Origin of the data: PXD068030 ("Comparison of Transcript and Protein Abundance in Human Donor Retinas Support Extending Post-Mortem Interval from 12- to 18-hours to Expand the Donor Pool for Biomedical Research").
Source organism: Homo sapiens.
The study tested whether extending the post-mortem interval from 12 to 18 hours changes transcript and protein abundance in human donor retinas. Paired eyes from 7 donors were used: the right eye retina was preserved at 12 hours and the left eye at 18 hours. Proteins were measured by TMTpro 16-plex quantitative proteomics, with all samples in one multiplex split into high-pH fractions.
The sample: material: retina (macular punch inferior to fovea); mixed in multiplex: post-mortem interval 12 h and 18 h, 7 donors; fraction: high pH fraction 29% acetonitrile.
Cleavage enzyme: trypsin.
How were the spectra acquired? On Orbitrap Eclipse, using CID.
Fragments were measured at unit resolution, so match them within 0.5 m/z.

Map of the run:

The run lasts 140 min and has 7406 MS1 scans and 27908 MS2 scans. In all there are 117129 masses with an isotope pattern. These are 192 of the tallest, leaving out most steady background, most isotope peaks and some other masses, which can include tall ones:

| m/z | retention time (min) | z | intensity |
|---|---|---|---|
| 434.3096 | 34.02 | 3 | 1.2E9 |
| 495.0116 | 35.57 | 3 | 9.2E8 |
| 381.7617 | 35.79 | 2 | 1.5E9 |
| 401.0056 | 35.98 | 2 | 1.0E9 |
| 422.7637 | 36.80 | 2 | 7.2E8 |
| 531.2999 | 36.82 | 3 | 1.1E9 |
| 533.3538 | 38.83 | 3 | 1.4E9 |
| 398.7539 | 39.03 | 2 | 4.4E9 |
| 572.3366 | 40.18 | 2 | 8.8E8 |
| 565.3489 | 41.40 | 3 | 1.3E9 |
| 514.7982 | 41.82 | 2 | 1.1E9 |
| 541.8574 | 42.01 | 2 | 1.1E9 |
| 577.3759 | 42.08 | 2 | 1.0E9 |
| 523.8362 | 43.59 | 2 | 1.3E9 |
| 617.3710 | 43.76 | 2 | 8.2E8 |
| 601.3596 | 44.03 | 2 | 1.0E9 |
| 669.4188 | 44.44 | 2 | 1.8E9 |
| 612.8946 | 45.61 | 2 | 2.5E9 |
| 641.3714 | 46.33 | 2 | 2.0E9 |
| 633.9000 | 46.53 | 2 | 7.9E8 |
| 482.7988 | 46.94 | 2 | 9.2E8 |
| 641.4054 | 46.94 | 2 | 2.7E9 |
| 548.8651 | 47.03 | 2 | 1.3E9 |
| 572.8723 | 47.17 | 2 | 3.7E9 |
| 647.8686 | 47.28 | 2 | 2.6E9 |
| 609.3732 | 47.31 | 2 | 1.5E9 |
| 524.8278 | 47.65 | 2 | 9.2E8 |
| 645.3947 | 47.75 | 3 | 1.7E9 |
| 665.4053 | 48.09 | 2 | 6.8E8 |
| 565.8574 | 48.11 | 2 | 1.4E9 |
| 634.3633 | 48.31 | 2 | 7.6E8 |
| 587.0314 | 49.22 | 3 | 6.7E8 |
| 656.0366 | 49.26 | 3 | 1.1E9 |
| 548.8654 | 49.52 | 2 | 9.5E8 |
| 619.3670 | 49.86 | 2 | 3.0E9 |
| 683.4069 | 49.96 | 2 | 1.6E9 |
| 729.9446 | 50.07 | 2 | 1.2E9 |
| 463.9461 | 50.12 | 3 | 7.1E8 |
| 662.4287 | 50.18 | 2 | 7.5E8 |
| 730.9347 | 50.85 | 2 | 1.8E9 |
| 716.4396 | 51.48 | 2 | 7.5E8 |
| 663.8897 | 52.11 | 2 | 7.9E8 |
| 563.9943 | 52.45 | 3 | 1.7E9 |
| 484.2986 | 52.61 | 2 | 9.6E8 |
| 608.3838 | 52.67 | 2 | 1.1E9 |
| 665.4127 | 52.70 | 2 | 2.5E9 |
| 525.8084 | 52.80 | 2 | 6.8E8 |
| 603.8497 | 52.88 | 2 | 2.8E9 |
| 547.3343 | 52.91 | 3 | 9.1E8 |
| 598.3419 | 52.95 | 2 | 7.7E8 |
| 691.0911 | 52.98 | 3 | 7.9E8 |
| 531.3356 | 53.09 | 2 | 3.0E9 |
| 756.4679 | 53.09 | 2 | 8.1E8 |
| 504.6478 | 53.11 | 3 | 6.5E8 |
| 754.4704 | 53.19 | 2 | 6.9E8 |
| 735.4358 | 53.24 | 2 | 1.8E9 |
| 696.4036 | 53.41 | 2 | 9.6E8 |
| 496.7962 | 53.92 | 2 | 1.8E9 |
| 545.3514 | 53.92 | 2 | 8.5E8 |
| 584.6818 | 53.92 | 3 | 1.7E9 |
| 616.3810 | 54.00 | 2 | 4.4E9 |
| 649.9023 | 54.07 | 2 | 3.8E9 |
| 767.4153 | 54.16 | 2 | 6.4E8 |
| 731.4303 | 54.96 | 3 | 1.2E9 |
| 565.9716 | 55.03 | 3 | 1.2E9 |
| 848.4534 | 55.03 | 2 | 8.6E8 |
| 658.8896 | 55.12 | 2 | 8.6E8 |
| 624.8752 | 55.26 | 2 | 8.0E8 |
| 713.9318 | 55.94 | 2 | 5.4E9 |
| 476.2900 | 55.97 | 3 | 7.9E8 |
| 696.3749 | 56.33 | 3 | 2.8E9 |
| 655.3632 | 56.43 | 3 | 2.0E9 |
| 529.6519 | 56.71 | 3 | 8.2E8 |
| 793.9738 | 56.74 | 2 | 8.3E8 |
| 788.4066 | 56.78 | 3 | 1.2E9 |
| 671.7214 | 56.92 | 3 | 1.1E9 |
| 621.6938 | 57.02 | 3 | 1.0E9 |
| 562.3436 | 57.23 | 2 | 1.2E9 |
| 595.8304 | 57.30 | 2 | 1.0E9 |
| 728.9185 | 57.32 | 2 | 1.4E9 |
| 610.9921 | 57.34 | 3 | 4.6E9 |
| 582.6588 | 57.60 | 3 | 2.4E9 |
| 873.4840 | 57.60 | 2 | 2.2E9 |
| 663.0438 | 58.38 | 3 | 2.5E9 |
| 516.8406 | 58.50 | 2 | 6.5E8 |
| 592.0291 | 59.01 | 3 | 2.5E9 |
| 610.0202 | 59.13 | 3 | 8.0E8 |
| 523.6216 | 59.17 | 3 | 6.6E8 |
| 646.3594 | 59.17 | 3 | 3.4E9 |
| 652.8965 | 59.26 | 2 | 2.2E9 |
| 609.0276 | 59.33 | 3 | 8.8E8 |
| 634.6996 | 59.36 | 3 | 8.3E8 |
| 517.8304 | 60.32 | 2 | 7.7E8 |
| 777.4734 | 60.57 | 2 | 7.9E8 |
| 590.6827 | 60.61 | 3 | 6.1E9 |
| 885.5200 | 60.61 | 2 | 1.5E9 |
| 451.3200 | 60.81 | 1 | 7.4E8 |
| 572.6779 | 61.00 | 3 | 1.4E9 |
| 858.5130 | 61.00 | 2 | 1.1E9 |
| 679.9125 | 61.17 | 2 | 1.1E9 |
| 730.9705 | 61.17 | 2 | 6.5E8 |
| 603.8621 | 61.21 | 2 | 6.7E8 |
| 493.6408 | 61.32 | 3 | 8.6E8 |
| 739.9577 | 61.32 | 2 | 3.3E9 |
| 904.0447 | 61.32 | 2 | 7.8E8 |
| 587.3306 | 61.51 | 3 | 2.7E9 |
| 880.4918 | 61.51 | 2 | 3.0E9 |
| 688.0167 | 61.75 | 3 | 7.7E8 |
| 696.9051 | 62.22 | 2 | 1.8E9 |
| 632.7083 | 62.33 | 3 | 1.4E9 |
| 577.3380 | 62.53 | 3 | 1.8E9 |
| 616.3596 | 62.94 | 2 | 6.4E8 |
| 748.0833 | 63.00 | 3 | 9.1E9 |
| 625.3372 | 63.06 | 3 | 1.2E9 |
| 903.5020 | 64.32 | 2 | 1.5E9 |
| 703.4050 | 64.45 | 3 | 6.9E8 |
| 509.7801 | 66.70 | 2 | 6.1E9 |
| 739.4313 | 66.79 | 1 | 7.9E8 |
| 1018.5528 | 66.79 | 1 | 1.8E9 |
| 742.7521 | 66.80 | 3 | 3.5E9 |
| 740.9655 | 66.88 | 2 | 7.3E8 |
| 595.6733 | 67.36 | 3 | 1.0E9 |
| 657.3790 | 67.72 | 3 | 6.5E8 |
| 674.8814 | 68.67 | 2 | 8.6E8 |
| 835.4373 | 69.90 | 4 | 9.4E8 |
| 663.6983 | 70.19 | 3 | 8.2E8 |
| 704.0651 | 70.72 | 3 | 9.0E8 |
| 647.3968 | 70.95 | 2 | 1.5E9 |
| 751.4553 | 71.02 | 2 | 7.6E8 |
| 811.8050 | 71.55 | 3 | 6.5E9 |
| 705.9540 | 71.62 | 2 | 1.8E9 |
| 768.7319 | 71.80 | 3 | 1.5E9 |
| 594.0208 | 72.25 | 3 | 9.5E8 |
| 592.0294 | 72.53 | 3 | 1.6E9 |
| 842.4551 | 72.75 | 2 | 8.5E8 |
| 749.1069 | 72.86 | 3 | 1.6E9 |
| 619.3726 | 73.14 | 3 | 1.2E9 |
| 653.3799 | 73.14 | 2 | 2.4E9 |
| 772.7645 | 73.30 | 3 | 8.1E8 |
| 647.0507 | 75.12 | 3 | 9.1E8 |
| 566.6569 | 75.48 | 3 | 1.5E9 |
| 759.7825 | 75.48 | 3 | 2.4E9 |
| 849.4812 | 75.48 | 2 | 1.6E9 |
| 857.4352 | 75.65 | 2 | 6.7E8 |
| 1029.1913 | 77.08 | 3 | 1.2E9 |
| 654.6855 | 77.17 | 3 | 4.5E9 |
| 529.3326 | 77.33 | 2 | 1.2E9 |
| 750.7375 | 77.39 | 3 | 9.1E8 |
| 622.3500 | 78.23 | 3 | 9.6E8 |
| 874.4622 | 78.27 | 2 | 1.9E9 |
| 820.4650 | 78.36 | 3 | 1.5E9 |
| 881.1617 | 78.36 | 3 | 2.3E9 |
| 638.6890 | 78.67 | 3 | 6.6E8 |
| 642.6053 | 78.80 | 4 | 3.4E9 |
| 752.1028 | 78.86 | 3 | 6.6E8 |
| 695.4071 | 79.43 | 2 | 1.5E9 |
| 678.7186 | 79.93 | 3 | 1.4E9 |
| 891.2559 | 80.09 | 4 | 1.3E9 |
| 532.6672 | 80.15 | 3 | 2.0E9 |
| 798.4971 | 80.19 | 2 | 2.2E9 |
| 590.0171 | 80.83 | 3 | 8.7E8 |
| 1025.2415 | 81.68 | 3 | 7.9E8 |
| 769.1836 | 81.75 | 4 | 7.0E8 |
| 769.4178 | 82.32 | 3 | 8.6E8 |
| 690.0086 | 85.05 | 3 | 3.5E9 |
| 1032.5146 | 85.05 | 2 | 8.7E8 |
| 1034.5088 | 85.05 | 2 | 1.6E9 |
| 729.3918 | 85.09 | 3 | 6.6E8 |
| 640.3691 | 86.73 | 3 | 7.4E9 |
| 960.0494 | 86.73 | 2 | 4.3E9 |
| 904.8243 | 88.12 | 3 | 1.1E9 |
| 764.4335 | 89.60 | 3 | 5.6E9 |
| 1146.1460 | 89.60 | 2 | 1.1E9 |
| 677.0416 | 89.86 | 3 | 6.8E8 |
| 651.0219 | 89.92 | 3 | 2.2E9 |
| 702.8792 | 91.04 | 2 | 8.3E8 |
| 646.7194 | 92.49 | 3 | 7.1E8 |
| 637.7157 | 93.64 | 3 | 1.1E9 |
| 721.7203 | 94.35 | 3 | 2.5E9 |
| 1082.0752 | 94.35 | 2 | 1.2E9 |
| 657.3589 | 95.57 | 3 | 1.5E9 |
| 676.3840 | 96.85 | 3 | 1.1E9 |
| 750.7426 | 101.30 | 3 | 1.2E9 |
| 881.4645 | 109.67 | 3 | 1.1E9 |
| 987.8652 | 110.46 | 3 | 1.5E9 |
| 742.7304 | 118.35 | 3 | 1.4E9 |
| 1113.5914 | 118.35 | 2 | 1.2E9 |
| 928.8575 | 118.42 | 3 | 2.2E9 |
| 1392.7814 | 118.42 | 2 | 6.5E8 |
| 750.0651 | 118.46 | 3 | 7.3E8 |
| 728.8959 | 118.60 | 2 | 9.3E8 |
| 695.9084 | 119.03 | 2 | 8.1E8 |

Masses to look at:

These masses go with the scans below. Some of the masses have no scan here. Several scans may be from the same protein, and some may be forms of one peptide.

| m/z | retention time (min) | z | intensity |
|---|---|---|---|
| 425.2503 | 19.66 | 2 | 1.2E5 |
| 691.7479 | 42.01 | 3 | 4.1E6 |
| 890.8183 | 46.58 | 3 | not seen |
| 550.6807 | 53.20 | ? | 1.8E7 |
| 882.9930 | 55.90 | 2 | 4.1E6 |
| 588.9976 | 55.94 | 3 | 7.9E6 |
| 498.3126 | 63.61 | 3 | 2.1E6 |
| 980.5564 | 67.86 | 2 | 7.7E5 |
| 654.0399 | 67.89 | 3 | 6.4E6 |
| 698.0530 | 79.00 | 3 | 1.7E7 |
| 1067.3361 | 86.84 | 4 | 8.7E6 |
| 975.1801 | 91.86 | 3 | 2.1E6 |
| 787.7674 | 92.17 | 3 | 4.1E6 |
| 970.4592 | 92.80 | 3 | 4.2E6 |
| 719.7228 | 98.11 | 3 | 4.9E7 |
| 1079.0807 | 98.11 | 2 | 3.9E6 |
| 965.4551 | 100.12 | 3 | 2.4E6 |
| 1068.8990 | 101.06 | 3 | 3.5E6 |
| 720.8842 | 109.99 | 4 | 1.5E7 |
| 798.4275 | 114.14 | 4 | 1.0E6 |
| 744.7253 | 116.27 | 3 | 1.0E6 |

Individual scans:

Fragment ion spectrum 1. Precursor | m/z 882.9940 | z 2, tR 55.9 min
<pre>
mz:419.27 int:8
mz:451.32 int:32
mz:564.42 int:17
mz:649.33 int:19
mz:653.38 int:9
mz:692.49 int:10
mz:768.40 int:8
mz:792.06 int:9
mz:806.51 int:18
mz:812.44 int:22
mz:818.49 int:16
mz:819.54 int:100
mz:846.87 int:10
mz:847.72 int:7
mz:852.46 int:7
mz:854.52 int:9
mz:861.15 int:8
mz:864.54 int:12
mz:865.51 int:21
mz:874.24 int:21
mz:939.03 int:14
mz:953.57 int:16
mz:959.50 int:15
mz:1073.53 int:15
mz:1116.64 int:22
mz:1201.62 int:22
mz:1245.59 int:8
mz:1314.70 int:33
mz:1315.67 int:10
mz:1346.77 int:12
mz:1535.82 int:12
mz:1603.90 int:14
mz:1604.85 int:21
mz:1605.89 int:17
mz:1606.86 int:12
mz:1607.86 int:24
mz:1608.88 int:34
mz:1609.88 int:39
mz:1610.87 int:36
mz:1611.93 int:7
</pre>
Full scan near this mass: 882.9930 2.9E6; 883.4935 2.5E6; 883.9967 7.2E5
Annotation: 419.27: b1 | 451.32: y1 | 564.42: y2 | 649.33: b3 | 692.49: y3 | 806.51: y4 | 812.44: b4 | 874.24: precursor-H2O++ | 953.57: y5 | 959.50: b5 | 1073.53: b6 | 1116.64: y6 | 1201.62: b7 | 1245.59: y7 | 1314.70: b8 | 1315.67: b8 13C | 1346.77: y8
Sequences that fit: {"[+304.2071]-NTEYFNQLK[+304.2071]": "99%"}
From: Cytosolic 5'-nucleotidase 3A (NT5C3A, Q9H0P0)

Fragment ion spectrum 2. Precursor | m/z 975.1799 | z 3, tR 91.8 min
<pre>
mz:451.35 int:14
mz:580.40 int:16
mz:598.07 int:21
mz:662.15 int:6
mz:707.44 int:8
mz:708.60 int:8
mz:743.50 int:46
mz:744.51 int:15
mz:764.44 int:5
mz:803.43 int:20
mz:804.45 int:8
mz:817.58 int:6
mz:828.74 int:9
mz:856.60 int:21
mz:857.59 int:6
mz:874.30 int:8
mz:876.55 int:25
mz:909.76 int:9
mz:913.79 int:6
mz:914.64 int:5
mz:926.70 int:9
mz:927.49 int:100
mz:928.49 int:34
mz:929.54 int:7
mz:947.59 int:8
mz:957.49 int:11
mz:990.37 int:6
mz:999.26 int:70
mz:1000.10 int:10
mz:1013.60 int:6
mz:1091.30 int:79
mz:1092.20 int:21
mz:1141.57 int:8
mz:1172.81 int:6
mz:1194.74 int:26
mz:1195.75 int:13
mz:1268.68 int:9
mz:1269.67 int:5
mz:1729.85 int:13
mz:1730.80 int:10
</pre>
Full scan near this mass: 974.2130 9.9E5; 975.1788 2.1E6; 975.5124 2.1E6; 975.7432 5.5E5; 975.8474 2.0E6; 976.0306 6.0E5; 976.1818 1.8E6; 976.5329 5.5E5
Annotation: 451.35: y1 | 580.40: y2 | 598.07: y7++ | 662.15: y8++ | 707.44: b4 | 708.60: b10++ | 743.50: y3 | 744.51: y3 13C | 764.44: b5 | 828.74: y11++ | 856.60: y4 | 857.59: y4 13C | 927.49: b6 | 928.49: b6 13C | 999.26: y14++ | 1091.30: b17++ | 1172.81: b18++ | 1194.74: y7 | 1195.75: y7 13C | 1268.68: b9 | 1269.67: b9 13C | 1729.85: b13 | 1730.80: b13 13C
Sequences that fit: {"[+304.2071]-EMAAGYPPFFADQPIQIYEK[+304.2071]": "99%"}
From: cAMP-dependent protein kinase catalytic subunit alpha (PRKACA, P17612) (or a close relative)

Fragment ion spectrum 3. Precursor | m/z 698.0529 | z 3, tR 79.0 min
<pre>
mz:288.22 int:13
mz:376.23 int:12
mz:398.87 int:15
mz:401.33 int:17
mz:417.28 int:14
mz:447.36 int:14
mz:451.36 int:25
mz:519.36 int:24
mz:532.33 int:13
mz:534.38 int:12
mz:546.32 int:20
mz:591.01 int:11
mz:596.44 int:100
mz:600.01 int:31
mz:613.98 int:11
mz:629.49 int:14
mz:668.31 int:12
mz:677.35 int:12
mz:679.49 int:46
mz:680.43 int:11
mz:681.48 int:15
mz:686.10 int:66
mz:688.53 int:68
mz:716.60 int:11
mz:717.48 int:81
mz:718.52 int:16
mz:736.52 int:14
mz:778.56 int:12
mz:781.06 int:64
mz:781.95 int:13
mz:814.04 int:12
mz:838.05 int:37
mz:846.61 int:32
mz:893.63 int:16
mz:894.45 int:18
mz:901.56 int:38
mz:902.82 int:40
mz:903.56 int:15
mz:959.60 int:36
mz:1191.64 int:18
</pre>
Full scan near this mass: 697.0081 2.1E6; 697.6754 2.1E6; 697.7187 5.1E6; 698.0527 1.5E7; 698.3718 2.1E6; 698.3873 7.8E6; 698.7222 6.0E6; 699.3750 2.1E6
Annotation: 288.22: y2 | 401.33: y3 | 451.36: b6++ | 519.36: b2 | 532.33: y4 | 591.01: b9-H2O++ | 596.44: y10++ | 600.01: b9++ | 679.49: y12-H2O++ | 681.48: b10++ | 688.53: y12++ | 717.48: b4 | 718.52: b4 13C | 736.52: b11-H2O++ | 778.56: y14-H2O++ | 781.06: b12++ | 846.61: b13++ | 894.45: y7 | 901.56: b6 | 902.82: b14++ | 959.60: b15++ | 1191.64: y10
Sequences that fit: {"[+304.2071]-TLPTPSPEAYQAMLLR": "99%"}
From: Glutathione S-transferase theta-2B (GSTT2B, P0CG30) (or a close relative)

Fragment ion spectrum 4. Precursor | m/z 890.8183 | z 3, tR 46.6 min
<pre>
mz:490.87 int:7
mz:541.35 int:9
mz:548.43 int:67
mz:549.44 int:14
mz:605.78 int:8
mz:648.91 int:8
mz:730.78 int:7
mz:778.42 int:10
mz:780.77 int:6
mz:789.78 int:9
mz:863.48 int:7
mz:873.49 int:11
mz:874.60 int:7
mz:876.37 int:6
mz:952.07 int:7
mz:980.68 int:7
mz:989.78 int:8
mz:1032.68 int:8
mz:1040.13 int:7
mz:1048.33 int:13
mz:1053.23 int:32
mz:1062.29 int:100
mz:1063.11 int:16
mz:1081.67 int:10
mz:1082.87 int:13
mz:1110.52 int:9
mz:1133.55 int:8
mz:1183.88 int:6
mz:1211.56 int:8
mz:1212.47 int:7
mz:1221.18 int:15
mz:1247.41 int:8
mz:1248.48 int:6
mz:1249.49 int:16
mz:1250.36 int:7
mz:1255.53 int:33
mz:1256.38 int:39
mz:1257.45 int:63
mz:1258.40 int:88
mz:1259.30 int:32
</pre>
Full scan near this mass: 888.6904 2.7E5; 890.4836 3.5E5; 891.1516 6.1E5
Annotation: 490.87: y3++ | 541.35: y4++ | 548.43: y2 | 549.44: y2 13C | 648.91: y6++ | 730.78: y7++ | 980.68: y3 | 989.78: y11++ | 1053.23: b12-H2O++ | 1062.29: b12++ | 1081.67: y4 | 1082.87: y12++ | 1110.52: b6 or b13++ | 1133.55: y13++ | 1211.56: b7 | 1212.47: b7 13C
Sequences that fit: {"[+304.2071]-TTWC[+57.0215]QETYSQTK[+304.2071]PK[+304.2071]": "99%"}
From: MICOS complex subunit MIC26 (APOO, Q9BUR5)

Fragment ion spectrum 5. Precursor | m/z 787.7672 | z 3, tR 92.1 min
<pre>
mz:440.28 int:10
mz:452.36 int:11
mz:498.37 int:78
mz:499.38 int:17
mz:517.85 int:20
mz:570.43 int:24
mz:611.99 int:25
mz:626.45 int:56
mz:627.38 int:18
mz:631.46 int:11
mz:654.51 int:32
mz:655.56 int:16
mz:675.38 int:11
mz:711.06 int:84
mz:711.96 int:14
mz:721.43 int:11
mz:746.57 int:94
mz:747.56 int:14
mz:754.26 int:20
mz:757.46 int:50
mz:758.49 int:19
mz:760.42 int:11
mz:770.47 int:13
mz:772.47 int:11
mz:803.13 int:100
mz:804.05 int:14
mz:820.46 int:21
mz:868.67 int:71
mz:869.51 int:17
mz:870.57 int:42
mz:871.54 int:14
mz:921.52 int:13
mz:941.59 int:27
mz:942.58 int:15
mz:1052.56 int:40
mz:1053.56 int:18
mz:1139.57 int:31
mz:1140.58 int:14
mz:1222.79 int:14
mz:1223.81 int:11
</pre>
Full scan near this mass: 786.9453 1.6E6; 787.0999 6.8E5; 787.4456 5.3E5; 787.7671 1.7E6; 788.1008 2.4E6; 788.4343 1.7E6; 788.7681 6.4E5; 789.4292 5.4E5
Annotation: 498.37: y4 | 499.38: y4 13C | 570.43: b8++ | 611.99: y11++ | 626.45: y5 | 627.38: y5 13C | 654.51: b10++ | 711.06: b11++ | 721.43: b4 | 746.57: b12++ | 757.46: y6 | 758.49: y6 13C | 803.13: b13++ | 820.46: b5 | 868.67: b14++ | 870.57: y7 | 871.54: y7 13C | 921.52: b6 | 941.59: y8 | 942.58: y8 13C | 1052.56: b7 | 1053.56: b7 13C | 1139.57: b8 | 1140.58: b8 13C | 1222.79: y11 | 1223.81: y11 13C
Sequences that fit: {"[+304.2071]-SAEEVTMSPAIAIMQPILR": "99%"}
From: Inositol 1,4,5-trisphosphate-gated calcium channel ITPR2 (ITPR2, Q14571)

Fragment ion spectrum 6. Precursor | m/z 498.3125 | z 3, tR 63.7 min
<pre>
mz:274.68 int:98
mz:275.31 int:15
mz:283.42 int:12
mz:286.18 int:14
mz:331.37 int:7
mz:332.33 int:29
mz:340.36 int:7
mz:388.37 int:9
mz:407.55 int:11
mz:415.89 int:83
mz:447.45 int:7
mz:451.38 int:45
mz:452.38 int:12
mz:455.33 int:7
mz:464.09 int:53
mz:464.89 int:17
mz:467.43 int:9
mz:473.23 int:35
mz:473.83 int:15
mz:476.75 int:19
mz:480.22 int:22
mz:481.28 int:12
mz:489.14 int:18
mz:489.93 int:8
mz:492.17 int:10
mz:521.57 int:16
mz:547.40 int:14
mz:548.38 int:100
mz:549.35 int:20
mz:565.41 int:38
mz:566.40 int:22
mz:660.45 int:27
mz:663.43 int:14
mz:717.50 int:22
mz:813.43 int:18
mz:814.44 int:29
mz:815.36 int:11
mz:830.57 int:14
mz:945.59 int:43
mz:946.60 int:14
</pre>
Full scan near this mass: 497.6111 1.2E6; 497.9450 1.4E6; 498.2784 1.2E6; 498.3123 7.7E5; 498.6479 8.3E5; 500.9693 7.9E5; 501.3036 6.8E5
Annotation: 332.33: y3++ | 415.89: b5++ | 451.38: y1 | 452.38: y1 13C | 473.23: b6++ | 521.57: y7-H2O++ or b7++ | 547.40: b2 | 548.38: y2 | 549.35: y2 13C | 660.45: b3 | 663.43: y3 | 717.50: b4 | 830.57: b5 | 945.59: b6
Sequences that fit: {"[+304.2071]-EILGLDPK[+304.2071]": "99%"}
From: GDP-fucose protein O-fucosyltransferase 2 (POFUT2, Q9Y2G5)

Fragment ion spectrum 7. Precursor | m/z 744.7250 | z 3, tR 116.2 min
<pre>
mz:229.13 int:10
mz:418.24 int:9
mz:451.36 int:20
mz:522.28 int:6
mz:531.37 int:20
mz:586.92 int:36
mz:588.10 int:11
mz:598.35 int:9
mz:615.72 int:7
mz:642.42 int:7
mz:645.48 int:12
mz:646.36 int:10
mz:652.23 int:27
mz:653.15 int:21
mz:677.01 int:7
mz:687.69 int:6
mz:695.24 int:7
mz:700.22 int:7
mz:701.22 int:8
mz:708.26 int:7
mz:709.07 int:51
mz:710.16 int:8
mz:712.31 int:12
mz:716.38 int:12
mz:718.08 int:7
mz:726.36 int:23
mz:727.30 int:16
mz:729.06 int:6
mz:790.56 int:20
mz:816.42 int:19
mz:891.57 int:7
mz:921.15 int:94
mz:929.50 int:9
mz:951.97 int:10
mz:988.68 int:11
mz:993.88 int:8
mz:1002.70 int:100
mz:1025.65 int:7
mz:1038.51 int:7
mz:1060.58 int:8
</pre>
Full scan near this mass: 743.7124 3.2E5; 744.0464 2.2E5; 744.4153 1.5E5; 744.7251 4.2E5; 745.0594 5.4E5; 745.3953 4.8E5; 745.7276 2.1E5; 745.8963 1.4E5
Annotation: 229.13: y2 | 418.24: b1 | 531.37: b2 | 586.92: b8++ | 652.23: b9++ | 709.07: b10++ | 790.56: b11++ | 816.42: y6 | 921.15: b13++ | 929.50: y7 | 1002.70: b14++ | 1025.65: b7-H2O | 1060.58: y8
Sequences that fit: {"[+304.2071]-ILPGTEQEMLYNFYPL": "90%"}
From: Trafficking protein particle complex subunit 11 (TRAPPC11, Q7Z392)

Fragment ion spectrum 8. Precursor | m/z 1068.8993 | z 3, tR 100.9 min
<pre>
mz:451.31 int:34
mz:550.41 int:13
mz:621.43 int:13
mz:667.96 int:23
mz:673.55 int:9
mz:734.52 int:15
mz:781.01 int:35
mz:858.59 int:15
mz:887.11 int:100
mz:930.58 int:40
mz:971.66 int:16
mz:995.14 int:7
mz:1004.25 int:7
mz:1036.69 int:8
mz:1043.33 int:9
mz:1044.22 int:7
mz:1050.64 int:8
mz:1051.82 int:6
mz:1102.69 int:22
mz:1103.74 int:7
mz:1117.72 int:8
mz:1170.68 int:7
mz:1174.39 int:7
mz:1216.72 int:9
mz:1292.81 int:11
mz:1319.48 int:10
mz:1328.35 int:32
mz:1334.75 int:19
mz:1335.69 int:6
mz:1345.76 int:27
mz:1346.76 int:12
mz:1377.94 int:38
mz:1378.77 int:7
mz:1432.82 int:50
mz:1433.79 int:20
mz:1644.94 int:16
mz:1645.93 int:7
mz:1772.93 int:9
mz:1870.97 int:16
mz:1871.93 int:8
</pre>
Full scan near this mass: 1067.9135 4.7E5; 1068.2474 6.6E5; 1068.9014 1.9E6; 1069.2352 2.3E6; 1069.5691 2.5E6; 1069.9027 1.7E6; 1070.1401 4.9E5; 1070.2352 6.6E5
Annotation: 451.31: y1 | 550.41: y2 | 621.43: y3 | 667.96: y9++ | 673.55: b9++ | 734.52: y4 | 781.01: y11++ | 858.59: b5 | 887.11: y13++ | 930.58: y14++ | 971.66: b6 | 995.14: y15++ | 1102.69: b7 | 1103.74: b7 13C | 1117.72: y17++ | 1170.68: b18-H2O++ | 1174.39: y18++ | 1216.72: b8 | 1292.81: b20++ | 1328.35: b21++ | 1334.75: y9 | 1335.69: y9 13C | 1345.76: b9 | 1346.76: b9 13C | 1377.94: b22++ | 1432.82: b10 | 1433.79: b10 13C | 1644.94: b12 | 1645.93: b12 13C | 1772.93: y13 | 1870.97: b14 | 1871.93: b14 13C
Sequences that fit: {"[+304.2071]-NLINVLMNESPDPEPDC[+57.0215]DILAVK[+304.2071]": "99%"}
From: Trafficking protein particle complex subunit 11 (TRAPPC11, Q7Z392)

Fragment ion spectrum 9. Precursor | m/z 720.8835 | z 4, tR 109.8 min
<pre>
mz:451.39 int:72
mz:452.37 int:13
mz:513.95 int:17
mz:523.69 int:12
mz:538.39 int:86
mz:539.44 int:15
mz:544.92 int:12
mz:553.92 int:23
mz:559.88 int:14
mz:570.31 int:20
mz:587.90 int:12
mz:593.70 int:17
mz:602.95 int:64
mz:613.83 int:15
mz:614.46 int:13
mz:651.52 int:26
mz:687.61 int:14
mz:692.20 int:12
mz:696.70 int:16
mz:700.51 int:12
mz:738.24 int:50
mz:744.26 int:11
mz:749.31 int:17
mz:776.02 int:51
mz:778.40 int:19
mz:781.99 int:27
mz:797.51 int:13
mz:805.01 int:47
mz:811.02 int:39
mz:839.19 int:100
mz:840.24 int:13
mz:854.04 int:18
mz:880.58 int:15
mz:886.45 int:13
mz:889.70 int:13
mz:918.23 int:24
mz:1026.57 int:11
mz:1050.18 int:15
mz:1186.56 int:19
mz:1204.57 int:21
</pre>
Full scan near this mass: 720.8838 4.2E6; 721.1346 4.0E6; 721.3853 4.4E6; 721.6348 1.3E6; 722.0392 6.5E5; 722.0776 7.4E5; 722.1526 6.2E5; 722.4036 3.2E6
Annotation: 451.39: y1 | 452.37: y1 13C | 538.39: y2 | 539.44: y2 13C | 587.90: y8++ | 602.95: b7++ | 651.52: y3 | 696.70: precursor-H3PO4++++ | 797.51: b10++ | 805.01: b11-H3PO4++ | 839.19: y12++ | 854.04: b11++ | 880.58: b12-H2O++ or y13-H2O++ | 886.45: b4 | 889.70: y13++ or b12++ | 918.23: y14++ | 1050.18: b15-H2O++ | 1186.56: b7-H2O | 1204.57: b7
Sequences that fit: {"[+304.2071]-TWT[+79.9663]LC[+57.0215]GTPEYLAPEIILSK[+304.2071]": "50%", "[+304.2071]-T[+79.9663]WTLC[+57.0215]GTPEYLAPEIILSK[+304.2071]": "20%", "[+304.2071]-TWTLC[+57.0215]GT[+79.9663]PEYLAPEIILSK[+304.2071]": "10%"}
The fragments leave the site open.
From: cAMP-dependent protein kinase catalytic subunit alpha (PRKACA, P17612) (or a close relative)

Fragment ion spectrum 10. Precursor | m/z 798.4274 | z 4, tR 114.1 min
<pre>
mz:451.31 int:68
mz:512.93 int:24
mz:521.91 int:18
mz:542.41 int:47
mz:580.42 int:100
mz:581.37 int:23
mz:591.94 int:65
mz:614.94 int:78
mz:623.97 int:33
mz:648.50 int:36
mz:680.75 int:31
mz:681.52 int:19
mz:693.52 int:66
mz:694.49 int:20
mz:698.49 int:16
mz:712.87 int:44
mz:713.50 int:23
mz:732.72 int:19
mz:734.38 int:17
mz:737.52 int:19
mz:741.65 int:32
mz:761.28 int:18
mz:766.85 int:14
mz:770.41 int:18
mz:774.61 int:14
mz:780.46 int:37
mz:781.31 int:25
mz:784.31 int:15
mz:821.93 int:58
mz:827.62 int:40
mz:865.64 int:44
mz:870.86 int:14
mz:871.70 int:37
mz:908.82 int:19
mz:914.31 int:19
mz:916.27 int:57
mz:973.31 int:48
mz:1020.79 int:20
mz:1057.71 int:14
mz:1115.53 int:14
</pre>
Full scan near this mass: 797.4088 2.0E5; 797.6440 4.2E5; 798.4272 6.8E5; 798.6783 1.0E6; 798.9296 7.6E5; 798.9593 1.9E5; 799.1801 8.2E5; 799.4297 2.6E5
Annotation: 451.31: y1 | 580.42: y2 | 581.37: y2 13C | 693.52: y3 | 694.49: y3 13C | 698.49: b3 | 737.52: y11-H2O++ | 916.27: y14++ | 973.31: y15++ | 1020.79: y16-H2O++ | 1057.71: b16++ | 1115.53: b7-H2O
Sequences that fit: {"[+304.2071]-MVYSTC[+57.0215]SLNPIEDEAVIASLLEK[+304.2071]": "90%"}
From: RNA cytosine C(5)-methyltransferase NSUN2 (NSUN2, Q08J23)

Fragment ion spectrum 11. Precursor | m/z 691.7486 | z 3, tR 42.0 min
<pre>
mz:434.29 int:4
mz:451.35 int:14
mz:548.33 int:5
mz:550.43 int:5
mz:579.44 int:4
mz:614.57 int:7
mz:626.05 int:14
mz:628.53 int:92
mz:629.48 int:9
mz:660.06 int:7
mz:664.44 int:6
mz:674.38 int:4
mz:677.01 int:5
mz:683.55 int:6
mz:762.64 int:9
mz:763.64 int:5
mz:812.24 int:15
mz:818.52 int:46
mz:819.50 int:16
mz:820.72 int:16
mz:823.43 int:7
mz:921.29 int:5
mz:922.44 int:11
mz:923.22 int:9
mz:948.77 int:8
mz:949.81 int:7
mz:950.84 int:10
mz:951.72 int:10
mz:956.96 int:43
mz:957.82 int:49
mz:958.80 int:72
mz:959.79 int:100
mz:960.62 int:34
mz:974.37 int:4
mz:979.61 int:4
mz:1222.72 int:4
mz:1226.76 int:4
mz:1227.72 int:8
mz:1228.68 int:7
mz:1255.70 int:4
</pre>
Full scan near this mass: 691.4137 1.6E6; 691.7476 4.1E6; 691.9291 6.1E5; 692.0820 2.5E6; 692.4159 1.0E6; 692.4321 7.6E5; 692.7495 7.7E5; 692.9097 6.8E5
Annotation: 451.35: y1 | 548.33: b2 | 550.43: y2 | 626.05: y6++ | 628.53: b5++ | 664.44: y3 | 677.01: b6++ | 762.64: b8++ | 812.24: b9++ | 818.52: y5 | 819.50: y5 13C | 823.43: b4 | 1255.70: b5
Sequences that fit: {"[+304.2071]-ENFQK[+304.2071]PGNVK[+304.2071]": "99%"}
From: MICOS complex subunit MIC26 (APOO, Q9BUR5)

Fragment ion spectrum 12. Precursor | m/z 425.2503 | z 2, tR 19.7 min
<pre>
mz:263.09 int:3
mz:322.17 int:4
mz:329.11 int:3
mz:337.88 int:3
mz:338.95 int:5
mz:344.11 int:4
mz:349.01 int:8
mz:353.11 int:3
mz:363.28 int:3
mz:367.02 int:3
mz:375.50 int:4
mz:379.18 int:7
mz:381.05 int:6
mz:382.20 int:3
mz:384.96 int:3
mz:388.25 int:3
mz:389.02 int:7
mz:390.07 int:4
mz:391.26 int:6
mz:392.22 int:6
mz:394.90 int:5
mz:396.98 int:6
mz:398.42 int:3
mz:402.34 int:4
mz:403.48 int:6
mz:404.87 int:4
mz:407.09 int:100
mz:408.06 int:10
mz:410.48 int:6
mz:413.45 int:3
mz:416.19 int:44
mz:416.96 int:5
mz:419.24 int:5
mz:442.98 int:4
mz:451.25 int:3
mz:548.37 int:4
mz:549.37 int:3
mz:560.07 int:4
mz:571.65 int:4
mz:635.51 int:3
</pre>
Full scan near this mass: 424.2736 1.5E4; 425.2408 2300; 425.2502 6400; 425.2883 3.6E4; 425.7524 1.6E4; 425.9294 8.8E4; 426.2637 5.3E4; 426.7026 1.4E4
Annotation: none made
Sequences that fit: not identified

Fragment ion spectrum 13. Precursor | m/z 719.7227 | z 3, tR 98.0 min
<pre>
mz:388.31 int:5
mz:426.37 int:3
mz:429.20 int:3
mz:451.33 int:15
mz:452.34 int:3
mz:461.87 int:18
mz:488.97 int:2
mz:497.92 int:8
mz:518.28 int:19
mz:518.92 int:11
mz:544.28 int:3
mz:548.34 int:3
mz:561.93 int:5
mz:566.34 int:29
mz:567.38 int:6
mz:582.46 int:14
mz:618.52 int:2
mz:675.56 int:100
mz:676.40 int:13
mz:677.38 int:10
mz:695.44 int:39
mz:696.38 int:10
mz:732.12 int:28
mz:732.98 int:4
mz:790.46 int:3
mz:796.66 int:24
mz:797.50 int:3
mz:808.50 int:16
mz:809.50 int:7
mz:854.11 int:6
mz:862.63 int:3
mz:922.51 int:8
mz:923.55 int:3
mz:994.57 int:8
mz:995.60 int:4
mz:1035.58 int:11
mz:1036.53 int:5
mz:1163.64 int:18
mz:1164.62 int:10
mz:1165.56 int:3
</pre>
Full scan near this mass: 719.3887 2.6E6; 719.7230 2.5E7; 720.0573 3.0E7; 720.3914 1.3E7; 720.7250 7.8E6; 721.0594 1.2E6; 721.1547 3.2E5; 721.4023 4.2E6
Annotation: 451.33: y1 | 452.34: y1 13C | 461.87: b6++ | 497.92: y5++ | 518.28: b7++ | 548.34: y2-H2O | 561.93: y6++ | 566.34: y2 | 567.38: y2 13C | 582.46: b8++ | 618.52: y7++ | 675.56: b9++ | 695.44: y3 | 696.38: y3 13C | 732.12: b10++ | 790.46: y4-H2O | 796.66: b11++ | 808.50: y4 | 809.50: y4 13C | 854.11: b12++ | 922.51: b6 | 923.55: b6 13C | 994.57: y5 | 995.60: y5 13C | 1035.58: b7 | 1036.53: b7 13C | 1163.64: b8 | 1164.62: b8 13C
Sequences that fit: {"[+304.2071]-TAMDQALQWLEDK[+304.2071]": "99%"}
From: Glutathione S-transferase theta-2B (GSTT2B, P0CG30) (or a close relative)

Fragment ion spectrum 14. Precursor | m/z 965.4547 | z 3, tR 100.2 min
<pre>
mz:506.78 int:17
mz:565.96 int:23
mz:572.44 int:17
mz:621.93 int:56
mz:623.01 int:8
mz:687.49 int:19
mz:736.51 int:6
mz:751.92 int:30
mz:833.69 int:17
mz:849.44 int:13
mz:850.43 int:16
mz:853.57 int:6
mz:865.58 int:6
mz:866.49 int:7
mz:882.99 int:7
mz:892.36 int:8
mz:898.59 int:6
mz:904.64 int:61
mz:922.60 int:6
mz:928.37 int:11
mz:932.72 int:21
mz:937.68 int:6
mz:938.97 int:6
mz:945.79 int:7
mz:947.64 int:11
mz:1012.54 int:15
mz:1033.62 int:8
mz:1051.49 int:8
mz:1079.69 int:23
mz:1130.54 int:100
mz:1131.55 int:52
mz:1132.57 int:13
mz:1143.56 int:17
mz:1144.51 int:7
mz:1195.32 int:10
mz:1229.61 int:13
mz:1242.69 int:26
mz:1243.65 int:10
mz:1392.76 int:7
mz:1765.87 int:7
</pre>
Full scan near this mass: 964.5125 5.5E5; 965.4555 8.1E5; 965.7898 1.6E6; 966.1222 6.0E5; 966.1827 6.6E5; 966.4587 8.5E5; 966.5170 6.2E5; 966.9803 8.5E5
Annotation: 506.78: b6++ | 565.96: y10++ | 572.44: b7++ | 621.93: b8++ | 687.49: b9++ | 736.51: b4 | 751.92: b10++ | 833.69: b11++ | 849.44: b5 | 882.99: b12++ | 922.60: b13-H2O++ | 1012.54: b6 | 1033.62: y9 | 1130.54: y10 | 1131.55: y10 13C | 1143.56: b7 | 1144.51: b7 13C | 1229.61: y11 | 1242.69: b8 | 1243.65: b8 13C | 1392.76: y12
Sequences that fit: {"[+304.2071]-DNSN[+0.9840]LYMVMEYVPGGEMFSHLR": "75%", "[+304.2071]-DN[+0.9840]SNLYMVMEYVPGGEMFSHLR": "15%"}
The fragments leave the site open.
From: cAMP-dependent protein kinase catalytic subunit alpha (PRKACA, P17612) (or a close relative)

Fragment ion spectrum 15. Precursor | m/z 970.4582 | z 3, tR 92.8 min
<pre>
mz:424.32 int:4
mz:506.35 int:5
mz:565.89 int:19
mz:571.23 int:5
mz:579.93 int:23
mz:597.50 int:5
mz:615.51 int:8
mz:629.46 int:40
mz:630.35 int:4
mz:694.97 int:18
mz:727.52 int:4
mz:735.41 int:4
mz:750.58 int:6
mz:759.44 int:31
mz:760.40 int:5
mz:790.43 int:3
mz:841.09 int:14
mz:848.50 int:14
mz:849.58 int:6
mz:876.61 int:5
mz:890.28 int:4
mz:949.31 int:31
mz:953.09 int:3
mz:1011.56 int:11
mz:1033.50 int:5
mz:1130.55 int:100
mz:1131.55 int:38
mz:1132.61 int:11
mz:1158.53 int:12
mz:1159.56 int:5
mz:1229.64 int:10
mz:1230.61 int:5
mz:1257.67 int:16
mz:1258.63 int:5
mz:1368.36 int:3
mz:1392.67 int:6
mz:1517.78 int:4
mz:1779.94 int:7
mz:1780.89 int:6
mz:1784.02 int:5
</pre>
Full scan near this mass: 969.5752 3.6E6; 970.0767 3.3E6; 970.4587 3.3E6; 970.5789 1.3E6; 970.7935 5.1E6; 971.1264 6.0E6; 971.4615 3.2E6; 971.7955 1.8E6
Annotation: 506.35: a2 | 565.89: y10++ | 579.93: b7++ | 615.51: y11++ | 629.46: b8++ | 694.97: b9++ | 735.41: b4 | 759.44: b10++ | 790.43: y6 | 841.09: b11++ | 848.50: b5 | 849.58: b5 13C | 876.61: y15++ | 1011.56: b6 | 1033.50: y9 | 1130.55: y10 | 1131.55: y10 13C | 1158.53: b7 | 1159.56: b7 13C | 1229.64: y11 | 1230.61: y11 13C | 1257.67: b8 | 1258.63: b8 13C | 1368.36: b21++ | 1392.67: y12 | 1517.78: b10 | 1779.94: b12 | 1780.89: b12 13C
Sequences that fit: {"[+304.2071]-DNSNLYM[+15.9949]VMEYVPGGEMFSHLR": "99%"}
From: cAMP-dependent protein kinase catalytic subunit alpha (PRKACA, P17612) (or a close relative)

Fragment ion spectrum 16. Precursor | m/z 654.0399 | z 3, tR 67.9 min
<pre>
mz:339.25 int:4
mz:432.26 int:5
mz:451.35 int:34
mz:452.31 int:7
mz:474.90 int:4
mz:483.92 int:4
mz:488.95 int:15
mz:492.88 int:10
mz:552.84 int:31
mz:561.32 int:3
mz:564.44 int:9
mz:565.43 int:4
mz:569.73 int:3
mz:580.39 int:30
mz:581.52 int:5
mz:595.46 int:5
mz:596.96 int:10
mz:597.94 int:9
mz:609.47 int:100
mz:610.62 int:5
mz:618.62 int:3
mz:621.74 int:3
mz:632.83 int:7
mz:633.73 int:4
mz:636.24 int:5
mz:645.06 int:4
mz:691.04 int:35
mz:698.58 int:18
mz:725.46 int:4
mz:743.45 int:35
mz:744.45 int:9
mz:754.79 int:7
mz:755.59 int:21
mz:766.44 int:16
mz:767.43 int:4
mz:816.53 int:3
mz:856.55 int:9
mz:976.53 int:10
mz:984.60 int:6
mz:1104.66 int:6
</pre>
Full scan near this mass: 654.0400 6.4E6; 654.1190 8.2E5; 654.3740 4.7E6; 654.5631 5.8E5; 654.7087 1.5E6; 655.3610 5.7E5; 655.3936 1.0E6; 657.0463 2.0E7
Relative to scan 2, the neutral mass is about 963.42 Da lighter. The peaks in common include scan 2's y1, y2, y3 and y4. Moved by the same mass, divided by the ion's charge: that scan's b13 to 766.44 (b4 here), b17++ to 609.47 (b8++ here), b18++ to 691.04 (b9++ here).
Annotation: 432.26: b5++ | 451.35: y1 | 483.92: y5-H2O++ | 488.95: b6++ | 492.88: y5++ | 552.84: b7++ | 580.39: y2 | 581.52: y2 13C | 609.47: b8++ | 691.04: b9++ | 725.46: y3-H2O | 743.45: y3 | 744.45: y3 13C | 755.59: b10++ | 766.44: b4 | 767.43: b4 13C | 856.55: y4 | 976.53: b6 | 984.60: y5 | 1104.66: b7
Sequences that fit: {"[+304.2071]-FADQPIQIYEK[+304.2071]": "99%"}
From: cAMP-dependent protein kinase catalytic subunit alpha (PRKACA, P17612) (or a close relative)

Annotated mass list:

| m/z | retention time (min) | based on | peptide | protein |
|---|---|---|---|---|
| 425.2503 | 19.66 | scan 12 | not assigned | - |
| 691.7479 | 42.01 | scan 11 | [+304.2071]-ENFQK[+304.2071]PGNVK[+304.2071] | APOO |
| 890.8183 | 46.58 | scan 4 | [+304.2071]-TTWC[+57.0215]QETYSQTK[+304.2071]PK[+304.2071] | APOO |
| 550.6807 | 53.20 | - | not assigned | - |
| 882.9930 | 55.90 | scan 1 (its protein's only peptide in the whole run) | [+304.2071]-NTEYFNQLK[+304.2071] | NT5C3A (rests on one peptide) |
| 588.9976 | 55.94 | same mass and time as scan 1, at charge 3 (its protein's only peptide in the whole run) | [+304.2071]-NTEYFNQLK[+304.2071] | NT5C3A (rests on one peptide) |
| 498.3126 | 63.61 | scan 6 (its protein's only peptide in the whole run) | [+304.2071]-EILGLDPK[+304.2071] | POFUT2 (rests on one peptide) |
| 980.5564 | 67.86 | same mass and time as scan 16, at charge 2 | [+304.2071]-FADQPIQIYEK[+304.2071] | PRKACA (or a close relative) |
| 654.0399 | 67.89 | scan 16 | [+304.2071]-FADQPIQIYEK[+304.2071] | PRKACA (or a close relative) |
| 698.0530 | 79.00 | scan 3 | [+304.2071]-TLPTPSPEAYQAMLLR | GSTT2B (or a close relative) |
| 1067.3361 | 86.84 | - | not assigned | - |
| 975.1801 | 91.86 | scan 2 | [+304.2071]-EMAAGYPPFFADQPIQIYEK[+304.2071] | PRKACA (or a close relative) |
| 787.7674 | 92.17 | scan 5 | [+304.2071]-SAEEVTMSPAIAIMQPILR | ITPR2 |
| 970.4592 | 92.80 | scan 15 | [+304.2071]-DNSNLYM[+15.9949]VMEYVPGGEMFSHLR | PRKACA (or a close relative) |
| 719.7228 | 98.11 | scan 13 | [+304.2071]-TAMDQALQWLEDK[+304.2071] | GSTT2B (or a close relative) |
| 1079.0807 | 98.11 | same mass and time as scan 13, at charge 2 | [+304.2071]-TAMDQALQWLEDK[+304.2071] | GSTT2B (or a close relative) |
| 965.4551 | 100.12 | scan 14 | [+304.2071]-DNSN[+0.9840]LYMVMEYVPGGEMFSHLR (site uncertain) | PRKACA (or a close relative) |
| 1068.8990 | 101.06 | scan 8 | [+304.2071]-NLINVLMNESPDPEPDC[+57.0215]DILAVK[+304.2071] | TRAPPC11 |
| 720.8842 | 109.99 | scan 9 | [+304.2071]-TWT[+79.9663]LC[+57.0215]GTPEYLAPEIILSK[+304.2071] (site uncertain) | PRKACA (or a close relative) |
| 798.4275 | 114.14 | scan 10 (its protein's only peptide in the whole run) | [+304.2071]-MVYSTC[+57.0215]SLNPIEDEAVIASLLEK[+304.2071] | NSUN2 (rests on one peptide) |
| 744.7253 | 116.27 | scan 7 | [+304.2071]-ILPGTEQEMLYNFYPL | TRAPPC11 |

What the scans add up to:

- Scans 2, 9, 14, 15 and 16: 4 peptides of cAMP-dependent protein kinase catalytic subunit alpha (PRKACA, P17612). These scans cover residues 113-134, 196-214 and 231-250 of its 351 residues. Each could also come from a close relative.
- Scans 3 and 13: 2 peptides of Glutathione S-transferase theta-2B (GSTT2B, P0CG30). These scans cover residues 137-149 and 224-239 of its 244 residues. Each could also come from a close relative.
- Scans 4 and 11: 2 peptides of MICOS complex subunit MIC26 (APOO, Q9BUR5). These scans cover residues 75-88 and 183-192 of its 198 residues.
- Scans 7 and 8: 2 peptides of Trafficking protein particle complex subunit 11 (TRAPPC11, Q7Z392). These scans cover residues 537-559 and 1068-1083 of its 1133 residues.